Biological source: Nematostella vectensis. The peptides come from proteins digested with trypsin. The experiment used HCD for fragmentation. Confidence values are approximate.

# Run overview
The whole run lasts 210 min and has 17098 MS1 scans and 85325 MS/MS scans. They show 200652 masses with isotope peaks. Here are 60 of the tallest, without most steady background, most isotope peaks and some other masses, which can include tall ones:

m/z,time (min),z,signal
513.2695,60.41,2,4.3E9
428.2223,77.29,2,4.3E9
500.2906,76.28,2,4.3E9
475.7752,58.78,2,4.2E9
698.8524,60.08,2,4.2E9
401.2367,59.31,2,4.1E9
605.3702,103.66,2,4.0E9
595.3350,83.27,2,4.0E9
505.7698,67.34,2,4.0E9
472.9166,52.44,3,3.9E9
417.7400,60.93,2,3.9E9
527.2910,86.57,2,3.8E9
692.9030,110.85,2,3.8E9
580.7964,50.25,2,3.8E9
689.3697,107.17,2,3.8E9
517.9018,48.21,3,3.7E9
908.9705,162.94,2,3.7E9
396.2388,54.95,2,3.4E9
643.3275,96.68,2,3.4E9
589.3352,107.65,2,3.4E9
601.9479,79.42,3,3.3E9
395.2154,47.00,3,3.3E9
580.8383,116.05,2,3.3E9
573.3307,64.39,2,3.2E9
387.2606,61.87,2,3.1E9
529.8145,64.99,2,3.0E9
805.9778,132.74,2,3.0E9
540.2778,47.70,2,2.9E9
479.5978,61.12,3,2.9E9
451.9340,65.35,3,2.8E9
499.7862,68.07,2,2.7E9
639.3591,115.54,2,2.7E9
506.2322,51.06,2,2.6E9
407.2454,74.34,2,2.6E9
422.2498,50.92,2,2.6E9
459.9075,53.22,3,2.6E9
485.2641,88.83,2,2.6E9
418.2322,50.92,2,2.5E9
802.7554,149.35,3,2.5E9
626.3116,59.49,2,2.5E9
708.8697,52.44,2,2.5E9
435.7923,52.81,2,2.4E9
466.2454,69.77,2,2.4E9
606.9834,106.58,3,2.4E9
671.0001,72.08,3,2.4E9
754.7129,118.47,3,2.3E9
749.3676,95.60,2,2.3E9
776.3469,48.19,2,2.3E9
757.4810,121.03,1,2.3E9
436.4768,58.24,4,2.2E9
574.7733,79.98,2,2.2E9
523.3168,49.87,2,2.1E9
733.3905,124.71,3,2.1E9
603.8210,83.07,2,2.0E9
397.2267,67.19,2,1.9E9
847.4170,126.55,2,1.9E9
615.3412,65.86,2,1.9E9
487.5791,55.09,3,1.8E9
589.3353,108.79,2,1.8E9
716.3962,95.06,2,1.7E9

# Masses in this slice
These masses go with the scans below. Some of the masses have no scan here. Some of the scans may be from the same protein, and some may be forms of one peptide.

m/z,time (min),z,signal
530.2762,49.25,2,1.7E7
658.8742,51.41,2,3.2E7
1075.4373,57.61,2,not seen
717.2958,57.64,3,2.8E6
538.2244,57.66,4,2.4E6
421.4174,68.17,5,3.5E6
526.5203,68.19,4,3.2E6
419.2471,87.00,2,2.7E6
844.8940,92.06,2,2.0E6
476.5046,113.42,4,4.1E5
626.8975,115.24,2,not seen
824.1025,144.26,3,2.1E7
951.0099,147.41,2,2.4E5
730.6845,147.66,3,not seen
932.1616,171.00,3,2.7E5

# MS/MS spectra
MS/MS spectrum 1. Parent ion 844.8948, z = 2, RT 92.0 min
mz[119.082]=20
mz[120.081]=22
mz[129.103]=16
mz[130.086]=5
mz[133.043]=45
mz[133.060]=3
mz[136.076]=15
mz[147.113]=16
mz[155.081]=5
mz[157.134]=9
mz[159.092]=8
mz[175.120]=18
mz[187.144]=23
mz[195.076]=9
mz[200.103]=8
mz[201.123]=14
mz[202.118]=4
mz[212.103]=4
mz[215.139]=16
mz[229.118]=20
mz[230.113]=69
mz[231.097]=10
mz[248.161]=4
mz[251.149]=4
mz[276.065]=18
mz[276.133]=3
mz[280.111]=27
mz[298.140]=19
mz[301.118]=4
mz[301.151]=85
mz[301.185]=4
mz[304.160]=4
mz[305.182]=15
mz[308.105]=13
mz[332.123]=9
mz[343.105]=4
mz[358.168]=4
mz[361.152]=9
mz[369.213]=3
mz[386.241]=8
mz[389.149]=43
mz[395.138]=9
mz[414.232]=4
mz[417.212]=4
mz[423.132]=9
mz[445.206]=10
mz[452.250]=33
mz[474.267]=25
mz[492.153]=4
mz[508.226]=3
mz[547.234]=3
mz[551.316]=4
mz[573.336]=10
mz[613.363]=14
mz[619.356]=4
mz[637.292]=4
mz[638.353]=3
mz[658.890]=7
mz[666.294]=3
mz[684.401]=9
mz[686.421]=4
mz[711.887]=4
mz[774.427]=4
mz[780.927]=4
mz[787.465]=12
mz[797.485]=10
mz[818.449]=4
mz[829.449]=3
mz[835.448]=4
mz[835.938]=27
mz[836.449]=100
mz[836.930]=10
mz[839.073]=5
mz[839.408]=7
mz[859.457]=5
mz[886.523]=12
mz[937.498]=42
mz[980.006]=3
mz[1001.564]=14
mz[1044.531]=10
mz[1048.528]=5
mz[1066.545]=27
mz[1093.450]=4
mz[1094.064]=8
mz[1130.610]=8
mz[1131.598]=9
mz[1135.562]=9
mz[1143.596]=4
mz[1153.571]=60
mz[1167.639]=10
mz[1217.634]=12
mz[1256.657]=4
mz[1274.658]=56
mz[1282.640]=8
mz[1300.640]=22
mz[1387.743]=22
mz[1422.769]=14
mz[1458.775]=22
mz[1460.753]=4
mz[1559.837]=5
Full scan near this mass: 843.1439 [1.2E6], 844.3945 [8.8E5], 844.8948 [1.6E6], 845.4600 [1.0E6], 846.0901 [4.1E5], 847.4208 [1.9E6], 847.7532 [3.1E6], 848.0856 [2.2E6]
Ions assigned: 147.11 [y1 +K] | 248.16 [y2 +T] | 305.18 [y3 +G] | 452.25 [y4 +F] | 551.32 [y5 +V] | 638.35 [y6 +S] | 836.45 [y8 +PT] | 937.50 [y9 +T] | 1066.55 [y10 +E] | 1153.57 [y11 +S] | 1300.64 [y12 +F] | 229.12 [b2 +ID] | 389.15 [b3 +C(+57.02)] | 129.10 [y1-H2O] | 130.09 [y1-NH3] | 818.45 [y8-H2O] | 1048.53 [y10-H2O] | 1135.56 [y11-H2O] | 1282.64 [y12-H2O] | 201.12 [a2] | 361.15 [a3] | 395.14 [internal-C(+57.02)FS] | 423.13 [internal-DC(+57.02)F] | 120.08 [imm F] | 133.04 [imm C(cam)]
Proposed sequence: IDC(+57.02)FSETPTSVFGTK, probability 0.99

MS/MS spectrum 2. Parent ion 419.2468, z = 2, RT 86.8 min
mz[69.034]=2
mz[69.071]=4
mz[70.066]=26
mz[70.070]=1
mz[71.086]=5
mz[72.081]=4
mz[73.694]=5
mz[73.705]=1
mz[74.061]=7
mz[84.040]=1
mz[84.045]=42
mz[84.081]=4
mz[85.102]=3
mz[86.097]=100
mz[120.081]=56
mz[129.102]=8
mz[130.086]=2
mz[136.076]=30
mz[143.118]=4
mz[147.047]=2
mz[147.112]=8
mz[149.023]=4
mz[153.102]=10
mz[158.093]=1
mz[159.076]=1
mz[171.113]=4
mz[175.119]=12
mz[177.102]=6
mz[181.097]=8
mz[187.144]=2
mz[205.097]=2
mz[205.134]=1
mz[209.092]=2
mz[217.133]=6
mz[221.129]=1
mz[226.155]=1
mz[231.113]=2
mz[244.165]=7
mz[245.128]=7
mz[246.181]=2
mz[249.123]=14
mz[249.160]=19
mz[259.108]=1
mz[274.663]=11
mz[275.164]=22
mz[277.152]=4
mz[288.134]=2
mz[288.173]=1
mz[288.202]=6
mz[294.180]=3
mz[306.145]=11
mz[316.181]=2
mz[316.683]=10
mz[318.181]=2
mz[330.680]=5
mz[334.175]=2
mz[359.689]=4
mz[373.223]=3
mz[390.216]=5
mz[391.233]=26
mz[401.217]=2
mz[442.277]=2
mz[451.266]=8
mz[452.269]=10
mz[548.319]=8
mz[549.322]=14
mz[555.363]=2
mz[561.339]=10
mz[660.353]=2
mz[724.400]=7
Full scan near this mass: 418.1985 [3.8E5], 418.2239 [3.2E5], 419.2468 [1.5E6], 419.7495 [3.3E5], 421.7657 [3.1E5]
Ions assigned: 147.11 [y1 +K] | 294.18 [y2 +F] | 391.23 [y3 +P] | 561.34 [y5 +GL] | 724.40 [y6 +Y] | 277.15 [b2 +IY] | 334.18 [b3 +G] | 129.10 [y1-H2O] | 130.09 [y1-NH3] | 373.22 [y3-H2O] | 249.16 [a2] | 143.12 [internal-GL-CO] | 171.11 [internal-GL] | 217.13 [internal-PF-CO] | 245.13 [internal-PF] | 70.07 [imm P] | 84.08 [imm K-NH3] | 86.10 [imm L/I] | 120.08 [imm F] | 136.08 [imm Y]
Proposed sequence: IYGLPFK, probability 0.99

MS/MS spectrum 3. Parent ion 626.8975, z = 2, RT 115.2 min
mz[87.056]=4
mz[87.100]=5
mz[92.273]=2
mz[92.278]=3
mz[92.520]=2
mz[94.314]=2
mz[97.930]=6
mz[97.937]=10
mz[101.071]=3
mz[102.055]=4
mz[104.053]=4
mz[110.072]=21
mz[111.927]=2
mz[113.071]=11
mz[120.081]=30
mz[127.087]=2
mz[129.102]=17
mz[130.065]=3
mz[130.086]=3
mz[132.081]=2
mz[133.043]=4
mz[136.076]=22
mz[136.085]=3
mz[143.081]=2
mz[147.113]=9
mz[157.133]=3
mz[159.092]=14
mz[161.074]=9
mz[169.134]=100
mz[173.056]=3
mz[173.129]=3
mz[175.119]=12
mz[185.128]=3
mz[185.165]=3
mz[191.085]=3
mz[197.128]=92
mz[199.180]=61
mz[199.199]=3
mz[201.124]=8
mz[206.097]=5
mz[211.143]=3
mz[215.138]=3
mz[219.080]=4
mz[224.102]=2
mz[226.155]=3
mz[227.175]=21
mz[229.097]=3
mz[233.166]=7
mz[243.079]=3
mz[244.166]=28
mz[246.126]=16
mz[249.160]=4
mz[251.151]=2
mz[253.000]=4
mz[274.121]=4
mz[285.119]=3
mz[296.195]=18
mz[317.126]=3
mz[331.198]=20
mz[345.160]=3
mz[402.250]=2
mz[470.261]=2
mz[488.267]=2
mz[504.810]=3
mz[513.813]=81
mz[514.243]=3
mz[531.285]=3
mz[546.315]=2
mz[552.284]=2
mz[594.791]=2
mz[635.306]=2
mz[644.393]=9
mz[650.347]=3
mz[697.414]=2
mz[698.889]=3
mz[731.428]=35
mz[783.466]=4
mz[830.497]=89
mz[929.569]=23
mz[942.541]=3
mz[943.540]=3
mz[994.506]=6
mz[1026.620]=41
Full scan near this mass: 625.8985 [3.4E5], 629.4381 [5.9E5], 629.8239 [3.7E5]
Ions assigned: 147.11 [y1 +K] | 244.17 [y2 +P] | 331.20 [y3 +S] | 644.39 [y6 +SLL] | 731.43 [y7 +S] | 830.50 [y8 +V] | 929.57 [y9 +V] | 1026.62 [y10 +P] | 513.81 [y10++] | 227.18 [b2 +LL] | 129.10 [y1-H2O] | 130.09 [y1-NH3] | 226.16 [y2-H2O] | 504.81 [y10-H2O++] | 199.18 [a2] | 169.13 [internal-PV-CO] | 173.13 [internal-SL-CO] | 197.13 [internal-PV] | 201.12 [internal-SL] | 211.14 [internal-LP] | 296.20 [internal-PVV] | 470.26 [internal-PVVSS]
Proposed sequence: LLPVVSSLLSPK, probability 0.99

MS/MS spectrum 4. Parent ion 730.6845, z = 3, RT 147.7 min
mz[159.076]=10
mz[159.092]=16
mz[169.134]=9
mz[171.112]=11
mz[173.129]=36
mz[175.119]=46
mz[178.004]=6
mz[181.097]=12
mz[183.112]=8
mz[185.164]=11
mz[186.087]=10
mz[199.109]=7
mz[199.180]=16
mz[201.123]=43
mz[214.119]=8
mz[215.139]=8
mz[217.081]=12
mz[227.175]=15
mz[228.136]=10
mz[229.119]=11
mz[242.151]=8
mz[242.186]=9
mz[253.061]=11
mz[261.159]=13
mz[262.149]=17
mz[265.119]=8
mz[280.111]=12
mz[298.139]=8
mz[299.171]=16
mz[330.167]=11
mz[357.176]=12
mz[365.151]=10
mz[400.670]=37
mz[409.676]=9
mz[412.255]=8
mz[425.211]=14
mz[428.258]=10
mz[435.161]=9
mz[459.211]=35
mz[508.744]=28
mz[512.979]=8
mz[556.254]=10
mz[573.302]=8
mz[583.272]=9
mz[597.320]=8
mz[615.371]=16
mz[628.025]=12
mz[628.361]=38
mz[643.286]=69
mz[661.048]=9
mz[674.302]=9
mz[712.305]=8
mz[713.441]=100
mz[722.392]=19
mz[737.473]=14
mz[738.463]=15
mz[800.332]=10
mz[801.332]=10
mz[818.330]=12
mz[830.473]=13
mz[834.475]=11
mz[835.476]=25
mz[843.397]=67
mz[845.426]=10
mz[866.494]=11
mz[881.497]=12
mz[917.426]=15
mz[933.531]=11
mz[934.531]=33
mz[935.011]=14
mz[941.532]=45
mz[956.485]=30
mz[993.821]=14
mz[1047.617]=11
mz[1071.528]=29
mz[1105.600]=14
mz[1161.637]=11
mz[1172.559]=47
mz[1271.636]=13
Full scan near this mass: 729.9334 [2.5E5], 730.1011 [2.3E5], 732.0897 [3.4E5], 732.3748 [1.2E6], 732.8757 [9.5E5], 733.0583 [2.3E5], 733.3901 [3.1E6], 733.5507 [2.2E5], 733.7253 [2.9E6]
Ions assigned: 175.12 [y1 +R] | 262.15 [y2 +S] | 425.21 [y3 +Y] | 556.25 [y4 +M] | 643.29 [y5 +S] | 843.40 [y7 +LS] | 956.49 [y8 +L] | 1071.53 [y9 +D] | 1172.56 [y10 +T] | 1271.64 [y11 +V] | 818.33 [b8] | 917.43 [b9 +V] | 712.31 [y6-H2O] | 800.33 [b8-H2O] | 801.33 [b8-NH3] | 330.17 [internal-TDL]
Proposed sequence: QNGC(+57.02)TVSAVVTDLLSSMYSR with an M+2 precursor, probability 0.99

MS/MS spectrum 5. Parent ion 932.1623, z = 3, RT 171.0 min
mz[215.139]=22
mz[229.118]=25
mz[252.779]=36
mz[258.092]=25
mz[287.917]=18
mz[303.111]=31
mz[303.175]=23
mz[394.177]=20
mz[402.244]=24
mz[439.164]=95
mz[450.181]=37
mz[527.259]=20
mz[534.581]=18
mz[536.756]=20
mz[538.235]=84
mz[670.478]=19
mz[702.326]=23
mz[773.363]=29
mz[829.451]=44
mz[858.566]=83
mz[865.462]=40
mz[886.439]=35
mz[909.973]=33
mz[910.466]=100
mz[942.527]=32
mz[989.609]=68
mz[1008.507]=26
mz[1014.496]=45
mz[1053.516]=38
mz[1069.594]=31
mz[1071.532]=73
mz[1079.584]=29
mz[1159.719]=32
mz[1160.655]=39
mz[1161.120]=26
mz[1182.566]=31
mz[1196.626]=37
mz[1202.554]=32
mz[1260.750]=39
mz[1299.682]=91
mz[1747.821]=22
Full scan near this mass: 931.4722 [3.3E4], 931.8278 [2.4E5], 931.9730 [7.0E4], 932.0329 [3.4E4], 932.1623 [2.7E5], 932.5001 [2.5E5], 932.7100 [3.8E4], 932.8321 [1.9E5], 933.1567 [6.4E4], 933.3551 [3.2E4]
Ions assigned: 670.48 [y6] | 858.57 [y8 +TS] | 989.61 [y9 +M] | 1159.72 [y11 +GL] | 1260.75 [y12 +T] | 773.36 [b7] | 886.44 [b8 +I] | 1014.50 [b9 +Q] | 1071.53 [b10 +G] | 1202.55 [b11 +M] | 1053.52 [b10-H2O] | 527.26 [b10-H2O++]
Proposed sequence: SRNEANTIQGMMSLTGLMTSLALLLK with an M+1 precursor, probability 0.90

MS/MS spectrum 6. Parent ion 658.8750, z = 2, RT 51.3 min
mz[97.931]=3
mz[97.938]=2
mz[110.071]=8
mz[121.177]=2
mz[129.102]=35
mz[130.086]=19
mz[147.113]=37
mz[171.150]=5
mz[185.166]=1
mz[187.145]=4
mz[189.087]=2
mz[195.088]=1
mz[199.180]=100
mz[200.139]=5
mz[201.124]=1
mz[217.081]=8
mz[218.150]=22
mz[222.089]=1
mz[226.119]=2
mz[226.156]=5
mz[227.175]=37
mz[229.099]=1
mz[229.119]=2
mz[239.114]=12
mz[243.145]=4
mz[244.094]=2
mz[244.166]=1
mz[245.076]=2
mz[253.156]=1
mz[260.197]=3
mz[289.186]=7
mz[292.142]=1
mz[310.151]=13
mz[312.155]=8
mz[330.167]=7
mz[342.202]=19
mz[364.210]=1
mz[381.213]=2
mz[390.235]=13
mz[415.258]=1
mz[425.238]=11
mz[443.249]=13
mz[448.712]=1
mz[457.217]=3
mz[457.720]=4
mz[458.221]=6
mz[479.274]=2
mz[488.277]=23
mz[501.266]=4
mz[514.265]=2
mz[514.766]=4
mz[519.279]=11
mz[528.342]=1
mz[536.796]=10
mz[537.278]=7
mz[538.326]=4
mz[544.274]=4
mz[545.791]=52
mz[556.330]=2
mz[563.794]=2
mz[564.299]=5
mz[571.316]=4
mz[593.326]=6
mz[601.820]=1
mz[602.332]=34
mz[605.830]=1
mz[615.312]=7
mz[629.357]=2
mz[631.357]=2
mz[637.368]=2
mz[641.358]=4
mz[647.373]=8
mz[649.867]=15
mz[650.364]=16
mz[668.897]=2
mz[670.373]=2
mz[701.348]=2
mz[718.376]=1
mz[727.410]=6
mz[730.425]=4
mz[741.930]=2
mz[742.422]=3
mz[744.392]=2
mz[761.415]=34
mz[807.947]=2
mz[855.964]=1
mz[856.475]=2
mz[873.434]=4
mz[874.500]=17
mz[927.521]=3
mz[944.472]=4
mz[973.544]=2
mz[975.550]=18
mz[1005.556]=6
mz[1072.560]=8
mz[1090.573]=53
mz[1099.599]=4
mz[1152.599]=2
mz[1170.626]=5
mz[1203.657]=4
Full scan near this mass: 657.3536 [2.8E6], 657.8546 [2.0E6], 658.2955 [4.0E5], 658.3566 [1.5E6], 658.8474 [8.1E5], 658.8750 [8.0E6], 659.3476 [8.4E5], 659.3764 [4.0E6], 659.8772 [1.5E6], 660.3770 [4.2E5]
Ions assigned: 147.11 [y1 +K] | 218.15 [y2 +A] | 289.19 [y3 +A] | 390.24 [y4 +T] | 519.28 [y5 +E] | 647.37 [y6 +K] | 761.42 [y7 +N] | 381.21 [y7++] | 874.50 [y8 +I] | 975.55 [y9 +T] | 488.28 [y9++] | 1090.57 [y10 +D] | 545.79 [y10++] | 1203.66 [y11 +L] | 602.33 [y11++] | 227.18 [b2 +LL] | 342.20 [b3 +D] | 443.25 [b4 +T] | 556.33 [b5 +I] | 670.37 [b6 +N] | 927.52 [b8 +KE] | 1099.60 [b10 +TA] | 1170.63 [b11 +A] | 129.10 [y1-H2O] | 130.09 [y1-NH3] | 200.14 [y2-H2O] | 201.12 [y2-NH3] | 501.27 [y5-H2O] | 629.36 [y6-H2O] | 744.39 [y7-NH3] | 479.27 [y9-H2O++] | 1072.56 [y10-H2O] | 537.28 [y10-NH3++] | 593.33 [y11-H2O++] | 425.24 [b4-H2O] | 538.33 [b5-H2O] | 199.18 [a2] | 415.26 [a4] | 528.34 [a5] | 649.87 [parent-H2O++] | 650.36 [parent-NH3++] | 189.09 [internal-DT-CO] | 217.08 [internal-DT] | 229.12 [internal-LD] | 243.15 [internal-NK] | 312.16 [internal-LDT-H2O] | 330.17 [internal-LDT]
Proposed sequence: LLDTINKETAAK, probability 0.75

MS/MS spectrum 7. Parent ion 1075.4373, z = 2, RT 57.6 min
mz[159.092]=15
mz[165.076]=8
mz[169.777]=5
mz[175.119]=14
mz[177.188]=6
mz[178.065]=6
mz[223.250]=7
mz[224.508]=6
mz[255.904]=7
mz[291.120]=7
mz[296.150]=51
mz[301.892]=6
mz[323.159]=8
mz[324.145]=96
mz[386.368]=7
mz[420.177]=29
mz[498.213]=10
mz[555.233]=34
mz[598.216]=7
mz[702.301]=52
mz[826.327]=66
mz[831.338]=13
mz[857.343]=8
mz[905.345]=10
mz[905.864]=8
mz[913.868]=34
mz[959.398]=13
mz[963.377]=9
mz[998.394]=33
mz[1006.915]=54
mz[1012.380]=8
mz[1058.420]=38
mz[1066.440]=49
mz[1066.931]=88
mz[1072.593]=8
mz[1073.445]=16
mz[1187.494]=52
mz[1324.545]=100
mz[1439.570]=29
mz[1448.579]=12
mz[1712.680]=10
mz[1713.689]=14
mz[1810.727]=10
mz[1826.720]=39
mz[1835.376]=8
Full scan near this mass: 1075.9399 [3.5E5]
Ions assigned: 175.12 [y1 +R] | 498.21 [y3 +YC(+57.02)] | 555.23 [y4 +G] | 702.30 [y5 +F] | 831.34 [y6 +E] | 959.40 [y7 +Q] | 1073.45 [y8 +N] | 1187.49 [y9 +N] | 1324.55 [y10 +H] | 1439.57 [y11 +D] | 1712.68 [y13 +C(+57.02)L] | 1826.72 [y14 +N] | 913.87 [y14++] | 1006.92 [y15++ +W] | 324.15 [b2 +HW] | 598.22 [b4 +NC(+57.02)] | 826.33 [b6 +LD] | 963.38 [b7 +H] | 1448.58 [b11] | 905.35 [y14-NH3++] | 998.39 [y15-NH3++] | 420.18 [b3-H2O] | 296.15 [a2] | 1066.44 [parent-H2O++] | 1066.93 [parent-NH3++] | 159.09 [imm W] | 1713.69 [y13 isotope]
Proposed sequence: HWNC(+57.02)LDHNNQEFGYC(+57.02)R, probability 0.99

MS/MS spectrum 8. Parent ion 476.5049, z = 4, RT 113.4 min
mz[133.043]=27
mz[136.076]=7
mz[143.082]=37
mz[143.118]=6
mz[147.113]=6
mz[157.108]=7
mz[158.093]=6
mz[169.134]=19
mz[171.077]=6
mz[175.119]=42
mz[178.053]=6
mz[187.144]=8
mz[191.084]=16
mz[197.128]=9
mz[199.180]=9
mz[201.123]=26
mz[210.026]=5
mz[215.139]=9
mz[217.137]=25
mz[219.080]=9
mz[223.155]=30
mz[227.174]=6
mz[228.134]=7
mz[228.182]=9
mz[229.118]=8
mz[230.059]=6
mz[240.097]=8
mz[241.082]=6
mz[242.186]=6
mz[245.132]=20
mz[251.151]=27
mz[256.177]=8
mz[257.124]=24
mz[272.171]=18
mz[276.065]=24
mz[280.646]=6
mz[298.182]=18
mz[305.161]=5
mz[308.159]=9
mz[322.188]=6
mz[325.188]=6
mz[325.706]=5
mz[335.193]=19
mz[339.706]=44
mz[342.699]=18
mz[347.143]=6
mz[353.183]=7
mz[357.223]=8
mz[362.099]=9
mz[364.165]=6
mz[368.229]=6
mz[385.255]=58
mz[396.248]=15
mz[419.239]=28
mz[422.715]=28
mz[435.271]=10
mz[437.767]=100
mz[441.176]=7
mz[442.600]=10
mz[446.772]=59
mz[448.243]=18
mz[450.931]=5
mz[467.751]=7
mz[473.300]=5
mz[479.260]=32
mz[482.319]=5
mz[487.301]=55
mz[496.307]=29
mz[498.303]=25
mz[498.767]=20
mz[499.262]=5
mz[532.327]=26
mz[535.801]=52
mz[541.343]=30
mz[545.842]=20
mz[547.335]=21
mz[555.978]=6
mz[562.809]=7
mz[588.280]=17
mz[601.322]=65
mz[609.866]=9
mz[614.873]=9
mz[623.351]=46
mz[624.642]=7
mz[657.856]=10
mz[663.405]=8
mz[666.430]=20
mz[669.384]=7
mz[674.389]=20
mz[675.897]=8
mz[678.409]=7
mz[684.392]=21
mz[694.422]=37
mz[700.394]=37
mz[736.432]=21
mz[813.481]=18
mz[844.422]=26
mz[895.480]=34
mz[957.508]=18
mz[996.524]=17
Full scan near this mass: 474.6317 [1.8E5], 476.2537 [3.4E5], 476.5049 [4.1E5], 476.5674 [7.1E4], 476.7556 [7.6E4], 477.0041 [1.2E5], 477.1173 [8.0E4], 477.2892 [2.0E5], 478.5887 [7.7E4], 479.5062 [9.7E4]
Ions assigned: 175.12 [y1 +R] | 272.17 [y2 +P] | 419.24 [y3 +F] | 547.34 [y4 +K] | 684.39 [y5 +H] | 342.70 [y5++] | 844.42 [y6 +C(+57.02)] | 422.72 [y6++] | 957.51 [y7 +L] | 479.26 [y7++] | 535.80 [y8++ +L] | 601.32 [y9++ +M] | 657.86 [y10++ +L] | 219.08 [b2 +SM] | 347.14 [b3 +Q] | 588.28 [b5 +QL] | 157.11 [y1-H2O] | 158.09 [y1-NH3] | 191.08 [a2] | 133.04 [imm C(cam)]
Proposed sequence: SMQQLLMLLC(+57.02)HKFPR with an M+1 precursor, probability 0.99

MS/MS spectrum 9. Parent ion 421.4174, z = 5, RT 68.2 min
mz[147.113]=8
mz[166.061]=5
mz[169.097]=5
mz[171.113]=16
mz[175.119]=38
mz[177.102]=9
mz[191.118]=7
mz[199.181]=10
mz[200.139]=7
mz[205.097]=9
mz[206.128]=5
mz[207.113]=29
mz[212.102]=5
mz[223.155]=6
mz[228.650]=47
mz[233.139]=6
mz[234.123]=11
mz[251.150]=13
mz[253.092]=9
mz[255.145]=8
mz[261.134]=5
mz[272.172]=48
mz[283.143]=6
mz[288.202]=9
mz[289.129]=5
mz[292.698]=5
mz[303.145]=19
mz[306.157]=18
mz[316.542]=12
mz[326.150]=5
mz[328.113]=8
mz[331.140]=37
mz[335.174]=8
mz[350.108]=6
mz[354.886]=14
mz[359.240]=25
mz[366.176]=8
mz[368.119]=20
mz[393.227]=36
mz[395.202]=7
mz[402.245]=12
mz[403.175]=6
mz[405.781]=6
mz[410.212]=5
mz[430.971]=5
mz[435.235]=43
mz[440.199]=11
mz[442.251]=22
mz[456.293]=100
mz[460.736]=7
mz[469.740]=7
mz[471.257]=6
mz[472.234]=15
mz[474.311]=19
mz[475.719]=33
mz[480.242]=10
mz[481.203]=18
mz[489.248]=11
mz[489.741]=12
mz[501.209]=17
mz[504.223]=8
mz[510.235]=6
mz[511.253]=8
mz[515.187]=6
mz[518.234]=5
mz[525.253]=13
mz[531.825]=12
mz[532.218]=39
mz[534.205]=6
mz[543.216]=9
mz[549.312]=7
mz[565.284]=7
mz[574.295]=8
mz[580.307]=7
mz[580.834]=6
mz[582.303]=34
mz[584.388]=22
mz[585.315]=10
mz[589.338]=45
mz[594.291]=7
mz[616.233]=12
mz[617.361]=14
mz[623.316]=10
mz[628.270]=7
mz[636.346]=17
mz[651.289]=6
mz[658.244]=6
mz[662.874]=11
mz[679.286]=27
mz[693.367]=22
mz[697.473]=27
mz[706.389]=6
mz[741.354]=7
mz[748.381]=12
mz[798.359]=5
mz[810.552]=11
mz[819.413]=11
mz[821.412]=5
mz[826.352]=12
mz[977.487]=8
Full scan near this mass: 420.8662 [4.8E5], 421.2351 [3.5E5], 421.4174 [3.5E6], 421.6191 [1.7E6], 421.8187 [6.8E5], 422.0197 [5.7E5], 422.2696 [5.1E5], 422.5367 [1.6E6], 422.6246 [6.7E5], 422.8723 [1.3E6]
Ions assigned: 175.12 [y1 +R] | 288.20 [y2 +L] | 359.24 [y3 +A] | 456.29 [y4 +P] | 228.65 [y4++] | 584.39 [y5 +K] | 292.70 [y5++] | 697.47 [y6 +I] | 810.55 [y7 +I] | 405.78 [y7++] | 474.31 [y8++ +H] | 316.54 [y8+++] | 531.83 [y9++ +D] | 354.89 [y9+++] | 589.34 [y10++ +D] | 393.23 [y10+++] | 662.87 [y11++ +F] | 442.25 [y11+++] | 706.39 [y12++ +S] | 471.26 [y12+++] | 821.41 [y14++ +DD] | 200.14 [a2] | 328.11 [internal-PDD] | 366.18 [internal-DHI] | 368.12 [internal-DDH] | 481.20 [internal-DDHI] | 515.19 [internal-FDDH]
Proposed sequence: NIHPDDSFDDHIIKPALR, probability 0.99

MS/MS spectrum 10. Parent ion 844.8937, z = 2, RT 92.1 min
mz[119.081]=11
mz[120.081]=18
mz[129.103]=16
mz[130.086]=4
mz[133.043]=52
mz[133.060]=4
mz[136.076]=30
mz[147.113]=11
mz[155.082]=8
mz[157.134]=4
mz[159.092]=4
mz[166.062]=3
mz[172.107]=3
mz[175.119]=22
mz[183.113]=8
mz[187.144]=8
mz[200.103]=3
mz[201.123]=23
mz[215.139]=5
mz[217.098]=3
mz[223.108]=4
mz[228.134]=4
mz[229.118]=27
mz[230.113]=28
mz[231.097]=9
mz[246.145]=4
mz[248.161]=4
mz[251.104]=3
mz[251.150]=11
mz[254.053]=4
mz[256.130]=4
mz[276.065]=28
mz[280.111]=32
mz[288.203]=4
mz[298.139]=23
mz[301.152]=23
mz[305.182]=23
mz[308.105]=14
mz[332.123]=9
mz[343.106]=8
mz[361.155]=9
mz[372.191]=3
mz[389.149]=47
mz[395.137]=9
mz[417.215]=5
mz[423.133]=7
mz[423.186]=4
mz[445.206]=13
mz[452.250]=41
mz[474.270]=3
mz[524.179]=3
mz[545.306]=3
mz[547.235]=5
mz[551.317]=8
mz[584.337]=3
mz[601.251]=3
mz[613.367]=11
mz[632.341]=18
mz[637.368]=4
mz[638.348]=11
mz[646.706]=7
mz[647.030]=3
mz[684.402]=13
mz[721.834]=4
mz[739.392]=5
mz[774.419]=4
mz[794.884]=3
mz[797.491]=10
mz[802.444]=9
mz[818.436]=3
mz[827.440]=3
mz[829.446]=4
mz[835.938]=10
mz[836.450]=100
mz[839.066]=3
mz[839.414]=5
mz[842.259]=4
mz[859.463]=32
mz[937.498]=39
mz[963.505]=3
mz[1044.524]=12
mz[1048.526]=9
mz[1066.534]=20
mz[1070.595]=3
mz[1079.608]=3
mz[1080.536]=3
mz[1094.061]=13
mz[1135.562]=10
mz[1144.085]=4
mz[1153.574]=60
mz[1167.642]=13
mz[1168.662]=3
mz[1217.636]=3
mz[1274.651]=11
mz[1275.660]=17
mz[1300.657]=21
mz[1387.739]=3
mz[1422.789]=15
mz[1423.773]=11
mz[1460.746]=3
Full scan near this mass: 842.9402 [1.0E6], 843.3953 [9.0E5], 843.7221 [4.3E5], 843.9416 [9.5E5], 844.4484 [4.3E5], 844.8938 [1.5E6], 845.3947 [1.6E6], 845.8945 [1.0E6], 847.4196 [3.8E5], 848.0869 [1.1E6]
Same precursor as scan 1 and at about the same time. Recurring here: scan 1's y3, y4, y5, y6, y8, y9, y10 and y11.
Ions assigned: 147.11 [y1 +K] | 248.16 [y2 +T] | 305.18 [y3 +G] | 452.25 [y4 +F] | 551.32 [y5 +V] | 638.35 [y6 +S] | 739.39 [y7 +T] | 836.45 [y8 +P] | 937.50 [y9 +T] | 1066.53 [y10 +E] | 1153.57 [y11 +S] | 229.12 [b2 +ID] | 389.15 [b3 +C(+57.02)] | 129.10 [y1-H2O] | 130.09 [y1-NH3] | 818.44 [y8-H2O] | 1048.53 [y10-H2O] | 1135.56 [y11-H2O] | 721.83 [y13-H2O++] | 201.12 [a2] | 361.16 [a3] | 231.10 [internal-ET] | 276.07 [internal-DC(+57.02)] | 280.11 [internal-C(+57.02)F-CO] | 308.11 [internal-C(+57.02)F] | 395.14 [internal-C(+57.02)FS] | 423.13 [internal-DC(+57.02)F] | 524.18 [internal-C(+57.02)FSE] | 120.08 [imm F] | 133.04 [imm C(cam)]
Proposed sequence: IDC(+57.02)FSETPTSVFGTK, probability 0.99

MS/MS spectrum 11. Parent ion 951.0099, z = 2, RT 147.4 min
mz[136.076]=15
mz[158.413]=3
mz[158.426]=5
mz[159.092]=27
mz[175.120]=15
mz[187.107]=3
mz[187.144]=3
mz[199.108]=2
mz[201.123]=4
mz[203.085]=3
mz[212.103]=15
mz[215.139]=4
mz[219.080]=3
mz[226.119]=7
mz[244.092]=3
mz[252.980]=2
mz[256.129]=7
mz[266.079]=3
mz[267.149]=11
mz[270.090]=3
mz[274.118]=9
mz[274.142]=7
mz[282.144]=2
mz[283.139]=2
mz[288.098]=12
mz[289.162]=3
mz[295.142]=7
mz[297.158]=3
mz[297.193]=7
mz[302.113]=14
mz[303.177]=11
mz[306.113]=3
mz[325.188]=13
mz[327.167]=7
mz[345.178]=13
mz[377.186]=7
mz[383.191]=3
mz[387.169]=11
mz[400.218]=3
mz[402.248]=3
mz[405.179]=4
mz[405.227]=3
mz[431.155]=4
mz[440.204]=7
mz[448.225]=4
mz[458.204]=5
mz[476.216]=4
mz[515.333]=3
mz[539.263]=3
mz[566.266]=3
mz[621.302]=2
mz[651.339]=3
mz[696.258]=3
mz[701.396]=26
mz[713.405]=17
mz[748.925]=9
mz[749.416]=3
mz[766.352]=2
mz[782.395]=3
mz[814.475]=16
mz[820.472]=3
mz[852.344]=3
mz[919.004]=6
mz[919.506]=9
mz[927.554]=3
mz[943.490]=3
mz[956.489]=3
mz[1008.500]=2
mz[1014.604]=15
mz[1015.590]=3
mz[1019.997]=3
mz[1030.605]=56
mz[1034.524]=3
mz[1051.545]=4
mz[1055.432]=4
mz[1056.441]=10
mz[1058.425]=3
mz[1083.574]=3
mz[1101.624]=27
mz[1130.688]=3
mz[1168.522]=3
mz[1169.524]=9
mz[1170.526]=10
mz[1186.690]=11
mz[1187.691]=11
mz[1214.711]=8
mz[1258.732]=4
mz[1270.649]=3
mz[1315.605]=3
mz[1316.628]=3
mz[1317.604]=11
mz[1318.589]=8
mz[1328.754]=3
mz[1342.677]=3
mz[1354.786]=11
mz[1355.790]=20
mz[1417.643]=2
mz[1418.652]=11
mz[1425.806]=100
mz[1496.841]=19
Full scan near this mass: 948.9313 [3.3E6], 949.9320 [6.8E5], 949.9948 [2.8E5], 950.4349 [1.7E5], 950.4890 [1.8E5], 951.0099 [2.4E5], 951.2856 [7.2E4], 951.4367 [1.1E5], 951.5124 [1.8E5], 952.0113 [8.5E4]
Ions assigned: 175.12 [y1 +R] | 303.18 [y3 +GA] | 402.25 [y4 +V] | 515.33 [y5 +L] | 701.40 [y7 +GE] | 814.48 [y8 +I] | 927.55 [y9 +L] | 1014.60 [y10 +S] | 1101.62 [y11 +S] | 1214.71 [y12 +L] | 1328.75 [y13 +N] | 1425.81 [y14 +P] | 713.41 [y14++] | 1496.84 [y15 +A] | 748.93 [y15++] | 219.08 [b2 +MS] | 306.11 [b3 +S] | 405.18 [b4 +V] | 476.22 [b5 +A] | 288.10 [b3-H2O] | 387.17 [b4-H2O] | 458.20 [b5-H2O] | 782.40 [b8-H2O] | 377.19 [a4] | 448.23 [a5] | 283.14 [internal-APN] | 325.19 [internal-PNL] | 345.18 [internal-SSVA]
Proposed sequence: MSSVAPNLSSLIGELVGAR, probability 0.99

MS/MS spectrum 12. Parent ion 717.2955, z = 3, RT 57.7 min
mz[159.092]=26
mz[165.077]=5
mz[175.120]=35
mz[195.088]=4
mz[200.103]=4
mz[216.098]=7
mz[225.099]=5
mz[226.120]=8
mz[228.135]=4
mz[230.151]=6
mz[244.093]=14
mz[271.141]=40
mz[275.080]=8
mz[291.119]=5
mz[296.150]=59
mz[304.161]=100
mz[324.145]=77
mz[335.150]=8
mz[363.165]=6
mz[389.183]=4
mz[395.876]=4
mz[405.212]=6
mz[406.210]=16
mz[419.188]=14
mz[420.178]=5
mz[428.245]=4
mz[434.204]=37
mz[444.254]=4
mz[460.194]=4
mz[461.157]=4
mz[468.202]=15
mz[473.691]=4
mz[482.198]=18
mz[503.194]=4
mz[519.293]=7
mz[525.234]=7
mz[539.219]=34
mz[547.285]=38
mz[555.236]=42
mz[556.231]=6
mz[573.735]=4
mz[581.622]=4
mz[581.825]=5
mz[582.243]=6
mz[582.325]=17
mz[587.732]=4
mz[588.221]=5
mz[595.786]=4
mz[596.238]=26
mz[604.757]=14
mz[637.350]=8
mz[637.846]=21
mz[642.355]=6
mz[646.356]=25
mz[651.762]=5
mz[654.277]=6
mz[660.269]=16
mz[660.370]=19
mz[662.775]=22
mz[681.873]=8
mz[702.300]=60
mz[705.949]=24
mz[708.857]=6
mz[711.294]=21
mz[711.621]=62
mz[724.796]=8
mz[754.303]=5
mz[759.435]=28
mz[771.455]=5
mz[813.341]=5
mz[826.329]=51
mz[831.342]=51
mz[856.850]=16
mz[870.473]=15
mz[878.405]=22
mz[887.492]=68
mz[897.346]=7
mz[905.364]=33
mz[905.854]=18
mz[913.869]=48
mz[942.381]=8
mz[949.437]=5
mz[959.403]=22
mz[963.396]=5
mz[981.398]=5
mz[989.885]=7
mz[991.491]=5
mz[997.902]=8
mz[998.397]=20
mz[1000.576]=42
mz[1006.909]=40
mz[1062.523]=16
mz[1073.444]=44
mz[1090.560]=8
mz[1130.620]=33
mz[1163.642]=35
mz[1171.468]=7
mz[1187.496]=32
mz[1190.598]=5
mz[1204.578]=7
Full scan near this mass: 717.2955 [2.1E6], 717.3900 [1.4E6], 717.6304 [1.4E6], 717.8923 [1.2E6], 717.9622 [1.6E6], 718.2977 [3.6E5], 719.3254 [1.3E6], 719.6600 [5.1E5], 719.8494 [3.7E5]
The same neutral mass as scan 7, at another charge and at about the same time. The peaks in common include that scan's y4, y5, y6, y7, y8, y9, y14++ and y15++.
Ions assigned: 175.12 [y1 +R] | 335.15 [y2 +C(+57.02)] | 555.24 [y4 +GY] | 702.30 [y5 +F] | 831.34 [y6 +E] | 959.40 [y7 +Q] | 1073.44 [y8 +N] | 1187.50 [y9 +N] | 662.78 [y10++ +H] | 856.85 [y13++ +C(+57.02)LD] | 913.87 [y14++ +N] | 1006.91 [y15++ +W] | 324.15 [b2 +HW] | 711.29 [b5 +NC(+57.02)L] | 826.33 [b6 +D] | 963.40 [b7 +H] | 482.20 [b7++] | 539.22 [b8++ +N] | 596.24 [b9++ +N] | 660.27 [b10++ +Q] | 724.80 [b11++ +E] | 813.34 [y6-H2O] | 942.38 [y7-NH3] | 905.36 [y14-NH3++] | 997.90 [y15-H2O++] | 998.40 [y15-NH3++] | 420.18 [b3-H2O] | 473.69 [b7-NH3++] | 587.73 [b9-NH3++] | 651.76 [b10-NH3++] | 296.15 [a2] | 711.62 [parent-NH3+++] | 275.08 [internal-NC(+57.02)] | 461.16 [internal-WNC(+57.02)] | 503.19 [internal-NC(+57.02)LD] | 159.09 [imm W]
Proposed sequence: HWNC(+57.02)LDHNNQEFGYC(+57.02)R, probability 0.99

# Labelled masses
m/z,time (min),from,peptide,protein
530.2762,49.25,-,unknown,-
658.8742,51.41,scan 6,LLDTINKETAAK (uncertain),-
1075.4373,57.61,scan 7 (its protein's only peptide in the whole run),HWNC(+57.02)LDHNNQEFGYC(+57.02)R,NADH dehydrogenase [ubiquinone] 1 alpha subcomplex subunit 8 (A7SPN0) (rests on one peptide)
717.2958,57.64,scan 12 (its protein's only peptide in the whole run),HWNC(+57.02)LDHNNQEFGYC(+57.02)R,NADH dehydrogenase [ubiquinone] 1 alpha subcomplex subunit 8 (A7SPN0) (rests on one peptide)
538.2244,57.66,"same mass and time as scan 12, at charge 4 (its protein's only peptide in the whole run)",HWNC(+57.02)LDHNNQEFGYC(+57.02)R,NADH dehydrogenase [ubiquinone] 1 alpha subcomplex subunit 8 (A7SPN0) (rests on one peptide)
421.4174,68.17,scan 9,NIHPDDSFDDHIIKPALR,Dynein light intermediate chain (A7RRH9)
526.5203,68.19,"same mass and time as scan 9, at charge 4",NIHPDDSFDDHIIKPALR,Dynein light intermediate chain (A7RRH9)
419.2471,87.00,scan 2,IYGLPFK,Dynein light intermediate chain (A7RRH9)
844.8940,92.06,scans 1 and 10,IDC(+57.02)FSETPTSVFGTK,Nucleolar protein 56 (A7SGM6)
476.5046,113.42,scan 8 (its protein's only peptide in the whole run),SMQQLLMLLC(+57.02)HKFPR with an M+1 precursor,Tubulin-specific chaperone D (A7SMP4) (rests on one peptide)
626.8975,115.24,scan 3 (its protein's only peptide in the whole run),LLPVVSSLLSPK,Methyltransferase HEMK2 (A7S922) (rests on one peptide)
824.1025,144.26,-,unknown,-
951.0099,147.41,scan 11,MSSVAPNLSSLIGELVGAR,Nucleolar protein 56 (A7SGM6)
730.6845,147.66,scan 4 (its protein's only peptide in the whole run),QNGC(+57.02)TVSAVVTDLLSSMYSR with an M+2 precursor,Methyltransferase HEMK2 (A7S922) (rests on one peptide)
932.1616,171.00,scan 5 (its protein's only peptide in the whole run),SRNEANTIQGMMSLTGLMTSLALLLK with an M+1 precursor,Tubulin-specific chaperone D (A7SMP4) (rests on one peptide)

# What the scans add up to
- Scans 1, 10 and 11: 2 peptides of Nucleolar protein 56 (NEMVEDRAFT_v1g170437, A7SGM6). These scans cover residues 290-308 and 383-397 of its 538 residues.
- Scans 2 and 9: 2 peptides of Dynein light intermediate chain (NEMVEDRAFT_v1g40628, A7RRH9). These scans cover residues 252-258 and 290-307 of its 422 residues.
- Scans 3 and 4: 2 peptides of Methyltransferase HEMK2 (NEMVEDRAFT_v1g187131, A7S922). These scans cover residues 91-110 and 154-165 of its 215 residues.
- Scans 5 and 8: 2 peptides of Tubulin-specific chaperone D (NEMVEDRAFT_v1g123924, A7SMP4). These scans cover residues 178-203 and 1041-1055 of its 1125 residues.